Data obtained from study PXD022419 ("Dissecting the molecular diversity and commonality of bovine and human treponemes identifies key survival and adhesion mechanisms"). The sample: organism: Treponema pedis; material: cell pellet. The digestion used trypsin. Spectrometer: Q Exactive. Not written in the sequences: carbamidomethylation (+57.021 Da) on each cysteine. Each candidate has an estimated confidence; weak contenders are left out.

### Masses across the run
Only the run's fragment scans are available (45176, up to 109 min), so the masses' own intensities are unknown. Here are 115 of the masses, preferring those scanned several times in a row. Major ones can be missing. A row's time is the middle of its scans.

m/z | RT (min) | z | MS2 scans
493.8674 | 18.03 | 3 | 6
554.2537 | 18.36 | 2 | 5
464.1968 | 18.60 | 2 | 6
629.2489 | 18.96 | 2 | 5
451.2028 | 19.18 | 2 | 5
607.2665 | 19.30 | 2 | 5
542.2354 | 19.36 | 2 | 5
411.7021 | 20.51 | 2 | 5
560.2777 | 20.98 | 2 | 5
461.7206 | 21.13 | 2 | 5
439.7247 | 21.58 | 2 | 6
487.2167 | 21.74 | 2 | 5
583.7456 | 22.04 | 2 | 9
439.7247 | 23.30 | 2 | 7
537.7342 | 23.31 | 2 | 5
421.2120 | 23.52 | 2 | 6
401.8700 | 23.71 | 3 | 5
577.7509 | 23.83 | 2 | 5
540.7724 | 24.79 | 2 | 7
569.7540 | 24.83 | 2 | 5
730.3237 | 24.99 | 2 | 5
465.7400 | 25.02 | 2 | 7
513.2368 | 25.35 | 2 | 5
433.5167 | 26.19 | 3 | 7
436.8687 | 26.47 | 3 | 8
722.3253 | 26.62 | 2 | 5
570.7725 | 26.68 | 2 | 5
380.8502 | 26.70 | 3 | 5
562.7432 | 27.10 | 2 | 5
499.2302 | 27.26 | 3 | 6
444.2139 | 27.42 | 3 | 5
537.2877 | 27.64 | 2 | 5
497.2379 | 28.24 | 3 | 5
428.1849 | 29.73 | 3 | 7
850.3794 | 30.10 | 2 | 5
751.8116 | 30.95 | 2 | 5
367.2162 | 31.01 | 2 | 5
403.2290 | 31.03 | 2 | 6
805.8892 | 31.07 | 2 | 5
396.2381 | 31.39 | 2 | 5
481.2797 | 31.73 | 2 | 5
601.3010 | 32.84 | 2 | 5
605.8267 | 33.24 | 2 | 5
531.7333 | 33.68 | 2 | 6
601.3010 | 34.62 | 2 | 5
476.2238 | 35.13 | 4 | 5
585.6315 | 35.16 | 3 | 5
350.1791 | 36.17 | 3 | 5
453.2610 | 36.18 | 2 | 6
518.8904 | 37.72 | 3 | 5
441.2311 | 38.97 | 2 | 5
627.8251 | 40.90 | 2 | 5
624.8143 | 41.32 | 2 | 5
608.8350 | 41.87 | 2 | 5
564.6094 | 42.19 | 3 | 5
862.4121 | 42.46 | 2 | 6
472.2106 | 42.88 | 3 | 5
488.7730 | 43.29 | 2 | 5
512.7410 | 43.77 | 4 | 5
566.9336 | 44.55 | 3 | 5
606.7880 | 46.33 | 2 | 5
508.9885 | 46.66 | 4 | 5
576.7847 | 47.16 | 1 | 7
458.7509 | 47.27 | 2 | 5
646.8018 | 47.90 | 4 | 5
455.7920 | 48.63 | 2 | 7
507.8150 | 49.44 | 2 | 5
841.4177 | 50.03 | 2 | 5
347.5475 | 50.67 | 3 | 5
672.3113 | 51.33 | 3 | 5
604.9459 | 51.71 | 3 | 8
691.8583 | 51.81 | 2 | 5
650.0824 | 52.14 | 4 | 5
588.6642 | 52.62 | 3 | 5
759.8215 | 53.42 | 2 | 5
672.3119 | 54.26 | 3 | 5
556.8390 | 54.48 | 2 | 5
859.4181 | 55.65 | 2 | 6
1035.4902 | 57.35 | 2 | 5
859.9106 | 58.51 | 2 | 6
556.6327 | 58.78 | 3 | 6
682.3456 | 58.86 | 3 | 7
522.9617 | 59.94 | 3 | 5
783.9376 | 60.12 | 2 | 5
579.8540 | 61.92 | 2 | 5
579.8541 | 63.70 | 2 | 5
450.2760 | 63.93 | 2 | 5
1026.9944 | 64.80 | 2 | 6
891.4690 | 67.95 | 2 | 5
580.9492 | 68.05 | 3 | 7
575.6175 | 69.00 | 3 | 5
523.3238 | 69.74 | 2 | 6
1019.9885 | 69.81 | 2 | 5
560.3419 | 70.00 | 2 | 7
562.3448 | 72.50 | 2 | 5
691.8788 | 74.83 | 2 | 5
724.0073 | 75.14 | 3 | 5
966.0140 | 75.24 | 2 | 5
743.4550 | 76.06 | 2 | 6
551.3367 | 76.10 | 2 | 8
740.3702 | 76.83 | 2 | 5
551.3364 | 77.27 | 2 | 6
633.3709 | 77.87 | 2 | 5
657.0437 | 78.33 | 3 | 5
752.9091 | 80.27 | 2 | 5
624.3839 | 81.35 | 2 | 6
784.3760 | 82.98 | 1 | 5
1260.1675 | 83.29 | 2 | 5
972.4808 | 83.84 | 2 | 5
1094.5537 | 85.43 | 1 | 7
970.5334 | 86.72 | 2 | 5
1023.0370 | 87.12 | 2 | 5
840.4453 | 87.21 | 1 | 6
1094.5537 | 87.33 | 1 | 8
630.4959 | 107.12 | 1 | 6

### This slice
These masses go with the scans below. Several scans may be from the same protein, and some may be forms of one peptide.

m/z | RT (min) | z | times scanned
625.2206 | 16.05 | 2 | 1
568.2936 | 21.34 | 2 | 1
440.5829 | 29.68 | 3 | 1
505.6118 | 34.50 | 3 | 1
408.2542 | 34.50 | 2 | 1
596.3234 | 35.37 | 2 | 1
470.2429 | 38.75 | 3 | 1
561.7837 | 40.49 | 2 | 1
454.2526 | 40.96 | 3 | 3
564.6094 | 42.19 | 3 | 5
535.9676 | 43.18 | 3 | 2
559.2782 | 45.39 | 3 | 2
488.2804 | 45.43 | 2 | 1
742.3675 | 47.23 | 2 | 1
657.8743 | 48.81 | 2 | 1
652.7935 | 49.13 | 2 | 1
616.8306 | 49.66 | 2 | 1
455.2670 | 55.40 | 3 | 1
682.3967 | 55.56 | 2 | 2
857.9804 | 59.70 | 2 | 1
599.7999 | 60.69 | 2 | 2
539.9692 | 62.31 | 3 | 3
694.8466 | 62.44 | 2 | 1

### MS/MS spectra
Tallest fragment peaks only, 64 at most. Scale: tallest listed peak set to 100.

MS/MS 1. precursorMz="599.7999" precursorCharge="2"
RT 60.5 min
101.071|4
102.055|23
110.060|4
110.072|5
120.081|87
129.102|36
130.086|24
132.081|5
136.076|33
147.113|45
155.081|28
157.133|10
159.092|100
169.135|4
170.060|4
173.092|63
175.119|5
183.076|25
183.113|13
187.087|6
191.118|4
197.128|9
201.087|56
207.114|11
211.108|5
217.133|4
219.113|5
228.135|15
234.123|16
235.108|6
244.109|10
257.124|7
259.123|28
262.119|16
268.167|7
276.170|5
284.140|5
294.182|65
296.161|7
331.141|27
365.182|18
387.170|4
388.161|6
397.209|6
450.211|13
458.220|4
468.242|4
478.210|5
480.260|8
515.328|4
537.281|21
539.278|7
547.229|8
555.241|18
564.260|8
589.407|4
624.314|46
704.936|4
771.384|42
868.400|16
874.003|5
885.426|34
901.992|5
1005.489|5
Marked peaks: [(147.113, "y1 +K"), (294.182, "y2 +F"), (480.260, "y3 +W"), (537.281, "y4 +G"), (624.314, "y5 +S"), (771.384, "y6 +F"), (885.426, "y7 +N"), (201.087, "b2 +EA"), (129.102, "y1-H2O"), (130.086, "y1-NH3"), (276.170, "y2-H2O"), (868.400, "y7-NH3"), (183.076, "b2-H2O"), (296.161, "b3-H2O"), (102.055, "a1"), (173.092, "a2"), (207.114, "int(FS-CO)"), (228.135, "int(LN)"), (234.123, "int(NF-CO)"), (235.108, "int(FS)"), (244.109, "int(GW)"), (262.119, "int(NF)"), (331.141, "int(SGW)"), (478.210, "int(FSGW)"), (120.081, "imm. F"), (159.092, "imm. W")]
Rank 1: EALNFSGWFK, probability 99%

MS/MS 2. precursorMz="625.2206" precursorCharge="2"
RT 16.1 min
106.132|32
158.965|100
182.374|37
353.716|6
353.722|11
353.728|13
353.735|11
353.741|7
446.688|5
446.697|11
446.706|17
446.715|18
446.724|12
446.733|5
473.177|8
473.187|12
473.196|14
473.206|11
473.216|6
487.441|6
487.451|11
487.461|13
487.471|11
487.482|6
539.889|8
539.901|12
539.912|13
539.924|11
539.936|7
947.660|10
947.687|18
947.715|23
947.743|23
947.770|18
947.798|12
Marked peaks: no ion series assigned
Rank 1: not identified

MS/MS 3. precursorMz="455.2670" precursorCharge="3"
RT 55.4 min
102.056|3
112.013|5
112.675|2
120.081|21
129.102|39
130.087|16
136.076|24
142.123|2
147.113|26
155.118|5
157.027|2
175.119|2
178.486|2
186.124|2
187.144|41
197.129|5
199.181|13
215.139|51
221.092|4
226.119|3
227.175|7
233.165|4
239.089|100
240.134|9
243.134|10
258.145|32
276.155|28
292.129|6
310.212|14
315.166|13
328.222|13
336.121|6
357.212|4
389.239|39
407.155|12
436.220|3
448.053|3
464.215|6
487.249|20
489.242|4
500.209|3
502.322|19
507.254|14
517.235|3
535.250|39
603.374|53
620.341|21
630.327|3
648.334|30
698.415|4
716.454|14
Marked peaks: [(147.113, "y1 +K"), (276.155, "y2 +E"), (389.239, "y3 +L"), (502.322, "y4 +L"), (603.374, "y5 +T"), (716.454, "y6 +I"), (464.215, "b4"), (535.250, "b5 +A"), (648.334, "b6 +L"), (129.102, "y1-H2O"), (130.087, "y1-NH3"), (258.145, "y2-H2O"), (226.119, "b2-H2O"), (517.235, "b5-H2O"), (630.327, "b6-H2O"), (436.220, "a4"), (507.254, "a5"), (620.341, "a6"), (187.144, "int(IT-CO)"), (197.129, "int(IT-H2O)"), (199.181, "int(LI-CO)"), (215.139, "int(IT)"), (221.092, "int(GY)"), (227.175, "int(LI)"), (243.134, "int(LE)"), (292.129, "int(GYA)"), (310.212, "int(LIT-H2O)"), (328.222, "int(LIT)"), (336.121, "int(DGY)"), (407.155, "int(DGYA)"), (102.056, "imm. E"), (136.076, "imm. Y")]
Rank 1: KDGYALITLLEK, probability 99%

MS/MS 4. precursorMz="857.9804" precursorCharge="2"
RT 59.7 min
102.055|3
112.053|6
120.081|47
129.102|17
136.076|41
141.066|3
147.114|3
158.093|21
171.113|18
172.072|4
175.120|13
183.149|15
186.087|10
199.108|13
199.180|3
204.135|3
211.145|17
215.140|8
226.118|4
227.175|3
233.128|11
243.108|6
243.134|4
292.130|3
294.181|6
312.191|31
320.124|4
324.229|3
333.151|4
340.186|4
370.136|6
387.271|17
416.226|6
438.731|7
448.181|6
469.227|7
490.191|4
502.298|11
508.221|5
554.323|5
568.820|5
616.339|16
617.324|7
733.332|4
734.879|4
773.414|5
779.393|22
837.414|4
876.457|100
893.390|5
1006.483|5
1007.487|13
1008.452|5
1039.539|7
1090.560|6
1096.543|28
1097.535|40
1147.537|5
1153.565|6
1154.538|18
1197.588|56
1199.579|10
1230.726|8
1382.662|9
Marked peaks: no ion series assigned
Rank 1: not identified
Some peaks fit a peptide that may have been co-isolated: TPLIENKPLEEITGYPYNDVIR, charge 3, m/z 858.79; its peaks: y1 175.120, b2 199.108, b3 312.191, y3 387.271, y4 502.298, b5 554.323, y5 616.339, y7 876.457, y9 1096.543, y10 1197.588

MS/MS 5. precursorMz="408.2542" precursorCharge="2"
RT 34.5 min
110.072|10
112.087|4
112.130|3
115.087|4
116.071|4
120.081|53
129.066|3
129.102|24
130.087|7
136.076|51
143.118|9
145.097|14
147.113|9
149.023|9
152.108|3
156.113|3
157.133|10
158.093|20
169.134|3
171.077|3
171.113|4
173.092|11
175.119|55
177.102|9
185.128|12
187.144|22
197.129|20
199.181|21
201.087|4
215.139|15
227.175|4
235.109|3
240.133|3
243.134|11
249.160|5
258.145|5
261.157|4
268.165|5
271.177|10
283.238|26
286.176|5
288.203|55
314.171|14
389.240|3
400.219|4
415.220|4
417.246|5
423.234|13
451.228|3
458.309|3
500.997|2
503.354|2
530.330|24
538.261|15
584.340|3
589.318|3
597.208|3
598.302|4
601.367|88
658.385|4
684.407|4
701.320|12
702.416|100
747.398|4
Marked peaks: [(175.119, "y1 +R"), (288.203, "y2 +I"), (417.246, "y3 +E"), (530.330, "y4 +L"), (601.367, "y5 +A"), (702.416, "y6 +T"), (215.139, "b2 +IT"), (286.176, "b3 +A"), (158.093, "y1-NH3"), (271.177, "y2-NH3"), (400.219, "y3-NH3"), (584.340, "y5-NH3"), (684.407, "y6-H2O"), (197.129, "b2-H2O"), (268.165, "b3-H2O"), (187.144, "a2"), (145.097, "int(TA-CO)"), (157.133, "int(AL-CO)"), (173.092, "int(TA)"), (185.128, "int(AL)"), (243.134, "int(LE)"), (314.171, "int(ALE)"), (415.220, "int(TALE)"), (112.087, "imm. R-NH3")]
Rank 1: ITALEIR, probability 99%

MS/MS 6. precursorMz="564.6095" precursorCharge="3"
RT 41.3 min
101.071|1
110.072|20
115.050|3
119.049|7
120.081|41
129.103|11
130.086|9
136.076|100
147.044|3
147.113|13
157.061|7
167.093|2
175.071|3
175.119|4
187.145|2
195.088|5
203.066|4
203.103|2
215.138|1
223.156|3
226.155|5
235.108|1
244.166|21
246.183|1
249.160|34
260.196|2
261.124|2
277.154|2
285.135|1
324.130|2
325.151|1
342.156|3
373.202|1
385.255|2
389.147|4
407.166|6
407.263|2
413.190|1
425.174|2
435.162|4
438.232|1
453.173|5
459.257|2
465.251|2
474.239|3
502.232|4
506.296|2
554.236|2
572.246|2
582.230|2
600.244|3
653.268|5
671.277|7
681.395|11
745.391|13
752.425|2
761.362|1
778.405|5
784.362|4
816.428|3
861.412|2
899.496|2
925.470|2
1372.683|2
Marked peaks: [(147.113, "y1 +K"), (244.166, "y2 +P"), (745.391, "y7"), (373.202, "y7²⁺"), (816.428, "y8 +A"), (277.154, "b2 +YI"), (129.103, "y1-H2O"), (130.086, "y1-NH3"), (226.155, "y2-H2O"), (681.395, "y7-CH4SO"), (752.425, "y8-CH4SO"), (899.496, "y9-CH4SO"), (249.160, "a2"), (167.093, "int(GH-CO)"), (195.088, "int(GH)"), (285.135, "int(HF)"), (324.130, "int(EGH)"), (342.156, "int(GHF)"), (389.147, "int(PGSM[Oxidation])"), (453.173, "int(EEGH)"), (502.232, "int(PGSM[Oxidation]L)"), (110.072, "imm. H"), (120.081, "imm. F"), (136.076, "imm. Y")]
Rank 1: YIEEGHFAPGSM[Oxidation]LPK, probability 90%

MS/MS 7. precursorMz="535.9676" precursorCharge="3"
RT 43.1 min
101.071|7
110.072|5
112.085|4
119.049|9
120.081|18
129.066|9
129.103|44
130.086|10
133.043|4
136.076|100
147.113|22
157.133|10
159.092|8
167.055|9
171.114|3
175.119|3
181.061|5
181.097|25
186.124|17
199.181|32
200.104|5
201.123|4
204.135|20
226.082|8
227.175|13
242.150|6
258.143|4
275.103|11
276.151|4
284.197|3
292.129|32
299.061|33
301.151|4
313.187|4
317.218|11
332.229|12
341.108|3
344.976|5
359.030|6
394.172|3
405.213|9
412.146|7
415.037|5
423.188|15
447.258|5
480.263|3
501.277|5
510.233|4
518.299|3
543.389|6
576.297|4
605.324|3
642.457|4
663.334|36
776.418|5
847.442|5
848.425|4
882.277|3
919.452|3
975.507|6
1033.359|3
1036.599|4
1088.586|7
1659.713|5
Marked peaks: [(147.113, "y1 +K"), (332.229, "y3 +GK"), (447.258, "y4 +D"), (576.297, "y5 +E"), (663.334, "y6 +S"), (776.418, "y7 +I"), (847.442, "y8 +A"), (975.507, "y10 +GA"), (1088.586, "y11 +L"), (292.129, "b2 +YQ"), (405.213, "b3 +I"), (518.299, "b4 +I"), (129.103, "y1-H2O"), (130.086, "y1-NH3"), (275.103, "b2-NH3"), (501.277, "b4-NH3"), (200.104, "int(GAA)"), (242.150, "int(LGA)"), (284.197, "int(ILG)"), (301.151, "int(DGK)"), (313.187, "int(LGAA)"), (101.071, "imm. Q"), (136.076, "imm. Y")]
Rank 1: YQIILGAAISEDGKK, probability 99%

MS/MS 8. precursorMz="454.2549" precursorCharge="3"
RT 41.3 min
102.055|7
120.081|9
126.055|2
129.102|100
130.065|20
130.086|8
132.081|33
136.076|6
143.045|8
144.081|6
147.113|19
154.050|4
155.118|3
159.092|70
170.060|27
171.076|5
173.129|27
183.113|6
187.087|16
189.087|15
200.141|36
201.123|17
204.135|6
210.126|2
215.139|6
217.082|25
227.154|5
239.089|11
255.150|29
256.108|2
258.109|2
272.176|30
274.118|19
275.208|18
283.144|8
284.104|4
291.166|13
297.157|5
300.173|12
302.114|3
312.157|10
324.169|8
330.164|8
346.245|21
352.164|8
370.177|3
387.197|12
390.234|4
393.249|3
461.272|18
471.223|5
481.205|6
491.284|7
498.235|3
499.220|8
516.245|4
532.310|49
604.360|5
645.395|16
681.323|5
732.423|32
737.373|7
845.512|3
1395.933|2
Marked peaks: [(147.113, "y1 +K"), (275.208, "y2 +K"), (346.245, "y3 +A"), (461.272, "y4 +D"), (532.310, "y5 +A"), (645.395, "y6 +I"), (732.423, "y7 +S"), (845.512, "y8 +I"), (300.173, "b2 +WL"), (516.245, "b4 +SE"), (129.102, "y1-H2O"), (130.086, "y1-NH3"), (498.235, "b4-H2O"), (272.176, "a2"), (258.109, "int(ADA)"), (312.157, "int(LSE-H2O)"), (330.164, "int(LSE)"), (102.055, "imm. E"), (159.092, "imm. W")]
Rank 1: WLSEISIADAKK, probability 99%

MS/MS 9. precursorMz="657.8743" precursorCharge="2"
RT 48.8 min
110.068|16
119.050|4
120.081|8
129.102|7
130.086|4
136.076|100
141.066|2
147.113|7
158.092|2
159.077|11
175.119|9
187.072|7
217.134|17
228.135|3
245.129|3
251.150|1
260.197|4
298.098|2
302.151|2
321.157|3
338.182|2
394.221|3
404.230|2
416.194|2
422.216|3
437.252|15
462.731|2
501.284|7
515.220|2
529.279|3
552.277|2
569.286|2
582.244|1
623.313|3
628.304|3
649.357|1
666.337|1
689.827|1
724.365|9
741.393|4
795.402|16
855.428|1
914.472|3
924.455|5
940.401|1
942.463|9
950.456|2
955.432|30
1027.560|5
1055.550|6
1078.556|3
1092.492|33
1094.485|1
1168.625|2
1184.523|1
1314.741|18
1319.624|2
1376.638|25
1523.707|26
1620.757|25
Marked peaks: [(147.113, "y1 +K"), (260.197, "y2 +L"), (515.220, "b4"), (628.304, "b5 +L"), (741.393, "b6 +L"), (855.428, "b7 +N"), (942.463, "b8 +S"), (1055.550, "b9 +I"), (1168.625, "b10 +L"), (129.102, "y1-H2O"), (130.086, "y1-NH3"), (1027.560, "y9-NH3"), (724.365, "b6-NH3"), (924.455, "b8-H2O"), (462.731, "b8-H2O²⁺"), (914.472, "a8"), (649.357, "prec-NH3²⁺"), (1314.741, "prec")]
Rank 1: NREDLLNSILK, probability 90%
Another precursor seems to contribute: DAYPFGGGLHCATADVYR, charge 3, m/z 657.30; its peaks: y1 175.119, b2 187.072, y2 338.182, y3 437.252, y4 552.277, y5 623.313, y7 795.402, y8 955.432, y9 1092.492, y13 1376.638, y14 1523.707, y15 1620.757

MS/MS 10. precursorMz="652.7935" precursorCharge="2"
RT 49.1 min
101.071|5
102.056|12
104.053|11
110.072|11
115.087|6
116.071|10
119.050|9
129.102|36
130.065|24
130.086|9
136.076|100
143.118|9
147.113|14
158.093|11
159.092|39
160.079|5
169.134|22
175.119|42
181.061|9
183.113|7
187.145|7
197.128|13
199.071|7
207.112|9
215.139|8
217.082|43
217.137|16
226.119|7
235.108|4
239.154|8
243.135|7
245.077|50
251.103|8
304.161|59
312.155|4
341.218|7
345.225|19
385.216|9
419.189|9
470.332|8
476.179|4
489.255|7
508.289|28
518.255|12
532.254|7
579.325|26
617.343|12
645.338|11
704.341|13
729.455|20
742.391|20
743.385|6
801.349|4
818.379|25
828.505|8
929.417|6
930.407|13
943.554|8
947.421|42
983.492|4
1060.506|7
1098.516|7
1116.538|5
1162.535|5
Marked peaks: [(175.119, "y1 +R"), (304.161, "y2 +E"), (419.189, "y3 +D"), (518.255, "y4 +V"), (704.341, "y5 +W"), (818.379, "y6 +N"), (947.421, "y7 +E"), (1060.506, "y8 +I"), (245.077, "b2 +DE"), (158.093, "y1-NH3"), (801.349, "y6-NH3"), (929.417, "y7-H2O"), (217.082, "a2"), (102.056, "imm. E"), (159.092, "imm. W")]
Rank 1: DEIENWVDER, probability 99%
Another precursor seems to contribute: LRDM[Oxidation]IWTDDKPVTSADYAYGIR, charge 4, m/z 651.32; its peaks: y3 345.225, b3 385.216, y4 508.289, b4 532.254, y5 579.325, b5 645.338, y6 742.391, y10 1116.538

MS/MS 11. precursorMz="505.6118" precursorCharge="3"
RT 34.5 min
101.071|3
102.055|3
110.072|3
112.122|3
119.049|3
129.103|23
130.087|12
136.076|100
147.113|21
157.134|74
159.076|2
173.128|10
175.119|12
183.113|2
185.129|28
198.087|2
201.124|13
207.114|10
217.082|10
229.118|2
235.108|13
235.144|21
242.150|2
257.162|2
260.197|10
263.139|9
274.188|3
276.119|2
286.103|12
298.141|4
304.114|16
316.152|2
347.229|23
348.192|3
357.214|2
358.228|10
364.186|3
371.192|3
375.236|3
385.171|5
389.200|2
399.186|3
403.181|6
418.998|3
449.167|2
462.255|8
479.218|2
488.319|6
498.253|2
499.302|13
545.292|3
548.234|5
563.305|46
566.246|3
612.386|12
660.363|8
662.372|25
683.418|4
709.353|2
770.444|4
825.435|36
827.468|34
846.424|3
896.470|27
Marked peaks: no ion series assigned
Rank 1: no confident match
Some peaks fit a peptide that may have been co-isolated: IAYVTDSIK, charge 2, m/z 505.28; its peaks: y1 147.113, b2 185.129, y2 260.197, y3 347.229, b3 348.192, y4 462.255, y5 563.305, y6 662.372, y7 825.435, y8 896.470

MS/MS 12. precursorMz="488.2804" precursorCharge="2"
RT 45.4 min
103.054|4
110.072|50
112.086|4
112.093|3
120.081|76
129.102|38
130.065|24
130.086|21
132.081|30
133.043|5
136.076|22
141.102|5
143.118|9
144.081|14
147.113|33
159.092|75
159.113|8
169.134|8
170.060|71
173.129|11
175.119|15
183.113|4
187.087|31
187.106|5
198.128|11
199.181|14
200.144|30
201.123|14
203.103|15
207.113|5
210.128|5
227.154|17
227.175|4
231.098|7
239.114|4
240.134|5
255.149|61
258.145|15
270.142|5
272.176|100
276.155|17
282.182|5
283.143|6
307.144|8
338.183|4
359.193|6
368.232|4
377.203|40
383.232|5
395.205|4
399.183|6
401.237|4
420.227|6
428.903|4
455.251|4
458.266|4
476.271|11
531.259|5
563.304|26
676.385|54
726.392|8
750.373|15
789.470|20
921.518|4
Marked peaks: [(147.113, "y1 +K"), (276.155, "y2 +E"), (377.203, "y3 +T"), (476.271, "y4 +V"), (563.304, "y5 +S"), (676.385, "y6 +L"), (789.470, "y7 +I"), (129.102, "y1-H2O"), (130.086, "y1-NH3"), (258.145, "y2-H2O"), (359.193, "y3-H2O"), (272.176, "a2"), (401.237, "int(LSVT)"), (159.092, "imm. W")]
Rank 1: WILSVTEK, probability 99%

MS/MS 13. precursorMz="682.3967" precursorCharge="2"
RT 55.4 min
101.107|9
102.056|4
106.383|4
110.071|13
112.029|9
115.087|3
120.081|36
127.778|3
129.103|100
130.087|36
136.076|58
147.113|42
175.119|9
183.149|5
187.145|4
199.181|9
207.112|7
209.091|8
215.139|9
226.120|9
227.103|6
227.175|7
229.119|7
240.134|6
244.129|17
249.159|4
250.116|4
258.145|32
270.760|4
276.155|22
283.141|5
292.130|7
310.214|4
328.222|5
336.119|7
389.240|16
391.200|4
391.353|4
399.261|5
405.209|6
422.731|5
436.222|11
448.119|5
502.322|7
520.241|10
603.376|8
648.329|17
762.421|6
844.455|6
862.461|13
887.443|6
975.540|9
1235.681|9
The same neutral mass as scan 3, at another charge and at about the same time. Shared peaks include that scan's b6, y1, y2, y3, y4 and y5.
Marked peaks: [(147.113, "y1 +K"), (276.155, "y2 +E"), (389.240, "y3 +L"), (502.322, "y4 +L"), (603.376, "y5 +T"), (1235.681, "y11"), (244.129, "b2 +KD"), (648.329, "b6"), (862.461, "b8 +IT"), (975.540, "b9 +L"), (129.103, "y1-H2O"), (130.087, "y1-NH3"), (258.145, "y2-H2O"), (226.120, "b2-H2O"), (227.103, "b2-NH3"), (283.141, "b3-H2O"), (844.455, "b8-H2O"), (422.731, "b8-H2O²⁺"), (101.107, "a1"), (187.145, "int(IT-CO)"), (199.181, "int(LI-CO)"), (215.139, "int(IT)"), (227.175, "int(LI)"), (292.130, "int(GYA)"), (310.214, "int(LIT-H2O)"), (328.222, "int(LIT)"), (336.119, "int(DGY)"), (399.261, "int(ALIT)"), (405.209, "int(GYAL)"), (102.056, "imm. E"), (136.076, "imm. Y")]
Rank 1: KDGYALITLLEK, probability 99%

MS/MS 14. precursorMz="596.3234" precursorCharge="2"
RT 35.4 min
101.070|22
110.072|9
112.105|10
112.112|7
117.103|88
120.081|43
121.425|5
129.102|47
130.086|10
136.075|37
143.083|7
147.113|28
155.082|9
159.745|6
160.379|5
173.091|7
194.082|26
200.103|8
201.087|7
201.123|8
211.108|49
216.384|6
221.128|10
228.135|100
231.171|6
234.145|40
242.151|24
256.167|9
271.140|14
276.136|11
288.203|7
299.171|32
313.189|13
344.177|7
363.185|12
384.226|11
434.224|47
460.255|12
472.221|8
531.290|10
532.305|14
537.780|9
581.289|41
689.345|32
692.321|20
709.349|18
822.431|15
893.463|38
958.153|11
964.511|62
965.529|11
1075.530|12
Marked peaks: [(147.113, "y1 +K"), (234.145, "y2 +S"), (363.185, "y3 +E"), (434.224, "y4 +A"), (581.289, "y5 +F"), (709.349, "y6 +Q"), (822.431, "y7 +I"), (893.463, "y8 +A"), (964.511, "y9 +A"), (228.135, "b2 +VQ"), (299.171, "b3 +A"), (129.102, "y1-H2O"), (130.086, "y1-NH3"), (692.321, "y6-NH3"), (1075.530, "y10-NH3"), (537.780, "y10-H2O²⁺"), (211.108, "b2-NH3"), (143.083, "int(AA)"), (173.091, "int(AE-CO)"), (200.103, "int(QA)"), (201.087, "int(AE)"), (242.151, "int(IQ)"), (256.167, "int(AAI)"), (271.140, "int(QAA)"), (276.136, "int(QF)"), (313.189, "int(AIQ)"), (384.226, "int(QAAI)"), (460.255, "int(AIQF)"), (101.070, "imm. Q"), (120.081, "imm. F")]
Rank 1: VQAAIQFAESK, probability 99%

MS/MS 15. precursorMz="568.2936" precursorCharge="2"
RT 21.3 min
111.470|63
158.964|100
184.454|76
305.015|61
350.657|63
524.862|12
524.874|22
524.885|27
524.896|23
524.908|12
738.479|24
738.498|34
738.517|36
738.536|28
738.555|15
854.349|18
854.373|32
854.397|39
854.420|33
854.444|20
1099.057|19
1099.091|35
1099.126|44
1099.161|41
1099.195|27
Marked peaks: no ion series assigned
Rank 1: unknown

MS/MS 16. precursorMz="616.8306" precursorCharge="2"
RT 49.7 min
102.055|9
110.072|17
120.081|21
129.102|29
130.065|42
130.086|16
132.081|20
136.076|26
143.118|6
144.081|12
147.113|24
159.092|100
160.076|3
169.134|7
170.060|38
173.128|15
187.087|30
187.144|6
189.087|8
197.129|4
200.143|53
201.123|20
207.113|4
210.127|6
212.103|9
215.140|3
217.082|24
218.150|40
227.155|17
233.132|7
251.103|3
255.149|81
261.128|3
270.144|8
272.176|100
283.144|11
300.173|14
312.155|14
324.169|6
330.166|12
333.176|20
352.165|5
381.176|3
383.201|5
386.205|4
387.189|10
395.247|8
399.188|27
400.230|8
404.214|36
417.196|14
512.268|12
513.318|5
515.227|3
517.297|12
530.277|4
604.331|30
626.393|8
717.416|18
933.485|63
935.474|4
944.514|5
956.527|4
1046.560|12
Relative to scan 8, this peptide measures about 128.10 Da lighter. Shared peaks include scan 8's b2 and y1. Moved by the same mass: scan 8's y3 to 218.150 (y2 here), y4 to 333.176 (y3 here), y5 to 404.214 (y4 here), y6 to 517.297 (y5 here), y7 to 604.331 (y6 here).
Marked peaks: [(147.113, "y1 +K"), (218.150, "y2 +A"), (333.176, "y3 +D"), (404.214, "y4 +A"), (517.297, "y5 +I"), (604.331, "y6 +S"), (717.416, "y7 +I"), (933.485, "y9 +SE"), (300.173, "b2 +WL"), (129.102, "y1-H2O"), (130.086, "y1-NH3"), (201.123, "y2-NH3"), (386.205, "y4-H2O"), (387.189, "y4-NH3"), (272.176, "a2"), (189.087, "int(SE-CO)"), (217.082, "int(SE)"), (312.155, "int(LSE-H2O)"), (330.166, "int(LSE)"), (417.196, "int(SEIS)"), (102.055, "imm. E"), (159.092, "imm. W")]
Rank 1: WLSEISIADAK, probability 99%

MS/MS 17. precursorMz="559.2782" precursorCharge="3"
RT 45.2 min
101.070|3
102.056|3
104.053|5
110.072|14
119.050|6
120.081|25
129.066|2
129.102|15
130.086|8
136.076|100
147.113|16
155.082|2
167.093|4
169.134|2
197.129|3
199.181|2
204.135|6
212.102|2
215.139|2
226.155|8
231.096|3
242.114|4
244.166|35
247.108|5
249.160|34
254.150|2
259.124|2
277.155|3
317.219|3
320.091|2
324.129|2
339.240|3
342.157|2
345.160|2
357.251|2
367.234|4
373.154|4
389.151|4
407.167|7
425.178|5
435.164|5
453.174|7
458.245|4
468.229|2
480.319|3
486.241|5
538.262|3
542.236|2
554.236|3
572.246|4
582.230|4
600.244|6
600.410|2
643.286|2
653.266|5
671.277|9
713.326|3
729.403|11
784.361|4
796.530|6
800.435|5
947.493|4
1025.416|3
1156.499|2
Against scan 6, this peptide measures about 15.99 Da lighter. Shared peaks include that scan's b2, y1 and y2. Shifted by that mass: scan 6's y7 to 729.403, y8 to 800.435.
Marked peaks: [(147.113, "y1 +K"), (244.166, "y2 +P"), (357.251, "y3 +L"), (729.403, "y7"), (800.435, "y8 +A"), (277.155, "b2 +YI"), (129.102, "y1-H2O"), (130.086, "y1-NH3"), (226.155, "y2-H2O"), (339.240, "y3-H2O"), (249.160, "a2"), (155.082, "int(PG)"), (242.114, "int(PGS)"), (324.129, "int(EGH)"), (342.157, "int(GHF)"), (373.154, "int(PGSM)"), (453.174, "int(EEGH)"), (486.241, "int(PGSML)"), (102.056, "imm. E"), (104.053, "imm. M"), (110.072, "imm. H"), (120.081, "imm. F"), (136.076, "imm. Y")]
Rank 1: YIEEGHFAPGSMLPK, probability 99%

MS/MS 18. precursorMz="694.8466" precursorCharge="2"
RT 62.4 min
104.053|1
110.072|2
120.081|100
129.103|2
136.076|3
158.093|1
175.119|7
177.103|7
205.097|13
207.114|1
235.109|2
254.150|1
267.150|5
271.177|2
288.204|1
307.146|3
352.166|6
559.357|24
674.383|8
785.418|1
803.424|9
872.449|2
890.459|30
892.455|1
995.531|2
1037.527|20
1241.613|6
Marked peaks: [(175.119, "y1 +R"), (288.204, "y2 +L"), (559.357, "y5 +GTI"), (674.383, "y6 +D"), (803.424, "y7 +E"), (890.459, "y8 +S"), (1037.527, "y9 +F"), (1241.613, "y11 +GF"), (205.097, "b2 +FG"), (352.166, "b3 +F"), (158.093, "y1-NH3"), (271.177, "y2-NH3"), (785.418, "y7-H2O"), (872.449, "y8-H2O"), (177.103, "a2"), (207.114, "int(FS-CO)"), (235.109, "int(FS)"), (120.081, "imm. F")]
Rank 1: FGFFSEDGTILR, probability 99%

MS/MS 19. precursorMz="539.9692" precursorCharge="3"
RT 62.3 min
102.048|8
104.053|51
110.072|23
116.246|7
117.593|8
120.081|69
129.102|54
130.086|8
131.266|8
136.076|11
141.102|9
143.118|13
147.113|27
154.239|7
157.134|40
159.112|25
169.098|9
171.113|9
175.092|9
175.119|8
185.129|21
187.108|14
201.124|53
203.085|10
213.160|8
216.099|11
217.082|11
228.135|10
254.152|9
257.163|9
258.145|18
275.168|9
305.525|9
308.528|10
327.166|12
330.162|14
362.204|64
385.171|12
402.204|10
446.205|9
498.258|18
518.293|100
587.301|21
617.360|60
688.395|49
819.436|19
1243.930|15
Marked peaks: [(147.113, "y1 +K"), (275.168, "y2 +Q"), (362.204, "y3 +S"), (518.293, "y5 +GV"), (617.360, "y6 +V"), (688.395, "y7 +A"), (819.436, "y8 +M"), (185.129, "b2 +LA"), (587.301, "b6"), (129.102, "y1-H2O"), (130.086, "y1-NH3"), (258.145, "y2-NH3"), (254.152, "b3-H2O"), (157.134, "a2"), (143.118, "int(AV-CO)"), (159.112, "int(SV-CO)"), (169.098, "int(SV-H2O)"), (171.113, "int(AV)"), (187.108, "int(SV)"), (201.124, "int(VT)"), (203.085, "int(MA)"), (213.160, "int(LV)"), (216.099, "int(SQ)"), (217.082, "int(TD)"), (228.135, "int(AVG)"), (104.053, "imm. M")]
Rank 1: LASVTDLVMAVGVSQK, probability 99%

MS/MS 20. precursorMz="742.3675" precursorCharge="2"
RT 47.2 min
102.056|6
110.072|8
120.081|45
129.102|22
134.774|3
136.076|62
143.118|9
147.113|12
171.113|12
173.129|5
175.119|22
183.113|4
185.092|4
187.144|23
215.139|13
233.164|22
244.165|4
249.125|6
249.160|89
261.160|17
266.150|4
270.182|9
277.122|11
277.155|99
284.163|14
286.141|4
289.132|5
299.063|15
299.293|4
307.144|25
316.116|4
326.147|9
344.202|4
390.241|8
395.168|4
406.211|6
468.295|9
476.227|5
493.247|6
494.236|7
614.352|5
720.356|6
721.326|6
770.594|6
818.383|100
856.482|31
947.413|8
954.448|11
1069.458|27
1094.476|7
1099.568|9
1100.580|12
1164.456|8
Marked peaks: [(147.113, "y1 +K"), (307.144, "y2 +C"), (406.211, "y3 +V"), (493.247, "y4 +S"), (721.326, "y7 +GGN"), (818.383, "y8 +P"), (947.413, "y9 +E"), (1094.476, "y10 +F"), (277.155, "b2 +IY"), (390.241, "b3 +L"), (129.102, "y1-H2O"), (289.132, "y2-H2O"), (249.160, "a2"), (233.164, "int(LF-CO)"), (261.160, "int(LF)"), (326.147, "int(PGGN)"), (102.056, "imm. E"), (120.081, "imm. F"), (136.076, "imm. Y")]
Rank 1: IYLFEPGGNSVCK, probability 99%

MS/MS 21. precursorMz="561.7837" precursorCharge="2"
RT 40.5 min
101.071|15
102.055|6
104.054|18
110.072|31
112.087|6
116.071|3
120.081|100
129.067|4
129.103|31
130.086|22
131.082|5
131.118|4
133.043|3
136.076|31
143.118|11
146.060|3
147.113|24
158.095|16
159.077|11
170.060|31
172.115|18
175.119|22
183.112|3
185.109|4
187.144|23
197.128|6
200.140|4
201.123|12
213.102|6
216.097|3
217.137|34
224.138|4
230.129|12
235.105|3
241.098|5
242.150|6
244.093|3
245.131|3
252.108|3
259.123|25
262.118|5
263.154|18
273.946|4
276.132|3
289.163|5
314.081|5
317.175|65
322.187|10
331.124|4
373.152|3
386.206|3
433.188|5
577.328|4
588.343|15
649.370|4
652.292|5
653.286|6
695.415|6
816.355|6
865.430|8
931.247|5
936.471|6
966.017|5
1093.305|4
Marked peaks: no ion series assigned
Rank 1: unknown

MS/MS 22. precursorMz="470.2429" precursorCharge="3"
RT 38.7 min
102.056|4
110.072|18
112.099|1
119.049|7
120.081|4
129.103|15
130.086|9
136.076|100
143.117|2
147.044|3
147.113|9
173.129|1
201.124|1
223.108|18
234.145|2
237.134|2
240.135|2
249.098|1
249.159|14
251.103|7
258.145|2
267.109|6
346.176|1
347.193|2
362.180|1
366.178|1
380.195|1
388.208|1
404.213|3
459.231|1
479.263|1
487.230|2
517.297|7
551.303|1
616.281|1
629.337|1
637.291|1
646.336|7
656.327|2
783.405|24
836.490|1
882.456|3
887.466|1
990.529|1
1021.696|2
Marked peaks: [(147.113, "y1 +K"), (347.193, "y3 +AE"), (404.213, "y4 +G"), (517.297, "y5 +L"), (646.336, "y6 +E"), (783.405, "y7 +H"), (882.456, "y8 +V"), (129.103, "y1-H2O"), (130.086, "y1-NH3"), (258.145, "y2-H2O"), (346.176, "b3-H2O"), (249.159, "a2"), (173.129, "int(LS-CO)"), (201.124, "int(LS)"), (223.108, "int(SY-CO)"), (237.134, "int(VH)"), (249.098, "int(HE-H2O)"), (251.103, "int(SY)"), (267.109, "int(HE)"), (362.180, "int(HEL-H2O)"), (366.178, "int(VHE)"), (380.195, "int(HEL)"), (479.263, "int(VHEL)"), (487.230, "int(SYVH)"), (102.056, "imm. E"), (110.072, "imm. H"), (136.076, "imm. Y")]
Rank 1: YLSYVHELGAEK, probability 98%

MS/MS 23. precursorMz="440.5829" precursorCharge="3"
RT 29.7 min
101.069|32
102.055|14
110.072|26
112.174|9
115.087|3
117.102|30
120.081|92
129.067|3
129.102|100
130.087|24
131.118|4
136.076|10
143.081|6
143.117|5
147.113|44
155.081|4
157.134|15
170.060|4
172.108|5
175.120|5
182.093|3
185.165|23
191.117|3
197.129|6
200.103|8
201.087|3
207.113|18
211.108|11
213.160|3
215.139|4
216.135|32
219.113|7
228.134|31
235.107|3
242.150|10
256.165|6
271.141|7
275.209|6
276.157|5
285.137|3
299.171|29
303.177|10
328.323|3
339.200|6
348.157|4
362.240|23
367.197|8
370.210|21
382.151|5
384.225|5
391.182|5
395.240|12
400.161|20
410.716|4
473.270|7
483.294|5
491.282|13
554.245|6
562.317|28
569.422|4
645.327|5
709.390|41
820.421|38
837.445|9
Compared with scan 14, this peptide measures about 128.09 Da heavier. Recurring here: that scan's b2, b3 and y1. Shifted by that mass: scan 14's y2 to 362.240 (y3 here), y3 to 491.282 (y4 here), y4 to 562.317 (y5 here), y5 to 709.390 (y6 here), y6 to 837.445 (y7 here).
Marked peaks: [(147.113, "y1 +K"), (275.209, "y2 +K"), (362.240, "y3 +S"), (491.282, "y4 +E"), (562.317, "y5 +A"), (709.390, "y6 +F"), (837.445, "y7 +Q"), (228.134, "b2 +VQ"), (299.171, "b3 +A"), (370.210, "b4 +A"), (483.294, "b5 +I"), (129.102, "y1-H2O"), (130.087, "y1-NH3"), (473.270, "y4-H2O"), (820.421, "y7-NH3"), (410.716, "y7-NH3²⁺"), (211.108, "b2-NH3"), (115.087, "int(AA-CO)"), (143.081, "int(AA)"), (172.108, "int(QA-CO)"), (191.117, "int(FA-CO)"), (200.103, "int(QA)"), (201.087, "int(AE)"), (216.135, "int(SK)"), (219.113, "int(FA)"), (242.150, "int(IQ)"), (256.165, "int(AAI)"), (271.141, "int(QAA)"), (348.157, "int(FAE)"), (384.225, "int(QAAI)"), (101.069, "imm. Q"), (102.055, "imm. E"), (120.081, "imm. F")]
Rank 1: VQAAIQFAESKK, probability 99%

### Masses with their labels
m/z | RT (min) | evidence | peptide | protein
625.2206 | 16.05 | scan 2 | no label | -
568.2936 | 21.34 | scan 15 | no label | -
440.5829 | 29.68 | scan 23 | VQAAIQFAESKK | arcC
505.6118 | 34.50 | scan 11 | no label | -
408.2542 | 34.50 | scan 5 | ITALEIR | Uncharacterized protein (S6A1I2)
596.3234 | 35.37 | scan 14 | VQAAIQFAESK | arcC
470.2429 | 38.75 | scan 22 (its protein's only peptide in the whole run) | YLSYVHELGAEK | UspA domain-containing protein (S6A802) (rests on one peptide)
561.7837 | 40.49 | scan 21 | no label | -
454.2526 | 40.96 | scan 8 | WLSEISIADAKK | arcC
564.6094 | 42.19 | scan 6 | YIEEGHFAPGSM[Oxidation]LPK | arcC
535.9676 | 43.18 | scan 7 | YQIILGAAISEDGKK | Uncharacterized protein (S6A1I2)
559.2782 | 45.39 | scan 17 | YIEEGHFAPGSMLPK | arcC
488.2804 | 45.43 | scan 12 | WILSVTEK | ileS
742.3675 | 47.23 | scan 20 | IYLFEPGGNSVCK | Uncharacterized protein (S6A1I2)
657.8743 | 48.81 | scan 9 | NREDLLNSILK | DNA-binding protein/PTS system, IIA component (S5ZV71)
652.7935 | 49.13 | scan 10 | DEIENWVDER | DNA-binding protein/PTS system, IIA component (S5ZV71)
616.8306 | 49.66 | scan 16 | WLSEISIADAK | arcC
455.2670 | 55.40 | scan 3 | KDGYALITLLEK | arcC
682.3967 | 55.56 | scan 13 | KDGYALITLLEK | arcC
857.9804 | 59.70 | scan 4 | no label | -
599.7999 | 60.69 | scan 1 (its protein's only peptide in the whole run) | EALNFSGWFK | Sodium:sulfate symporter (S5ZWB3) (rests on one peptide)
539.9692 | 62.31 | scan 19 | LASVTDLVMAVGVSQK | DNA-binding protein/PTS system, IIA component (S5ZV71)
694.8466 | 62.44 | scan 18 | FGFFSEDGTILR | Uncharacterized protein (S6A1I2)

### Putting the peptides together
- Scans 3, 6, 8, 13, 14, 16, 17 and 23: 6 peptides of Carbamate kinase (arcC, S6A0G4, Treponema pedis). These scans cover residues 246-295 of its 310 residues.
- Scans 5, 7, 18 and 20: 4 peptides of Uncharacterized protein (TPE_2219, S6A1I2, Treponema pedis). These scans cover residues 76-87, 138-150, 206-220 and 357-363 of its 366 residues.
- Scans 9, 10 and 19: 3 peptides of DNA-binding protein/PTS system, IIA component (TPE_1663, S5ZV71, Treponema pedis). These scans cover residues 45-54, 106-116 and 136-151 of its 215 residues.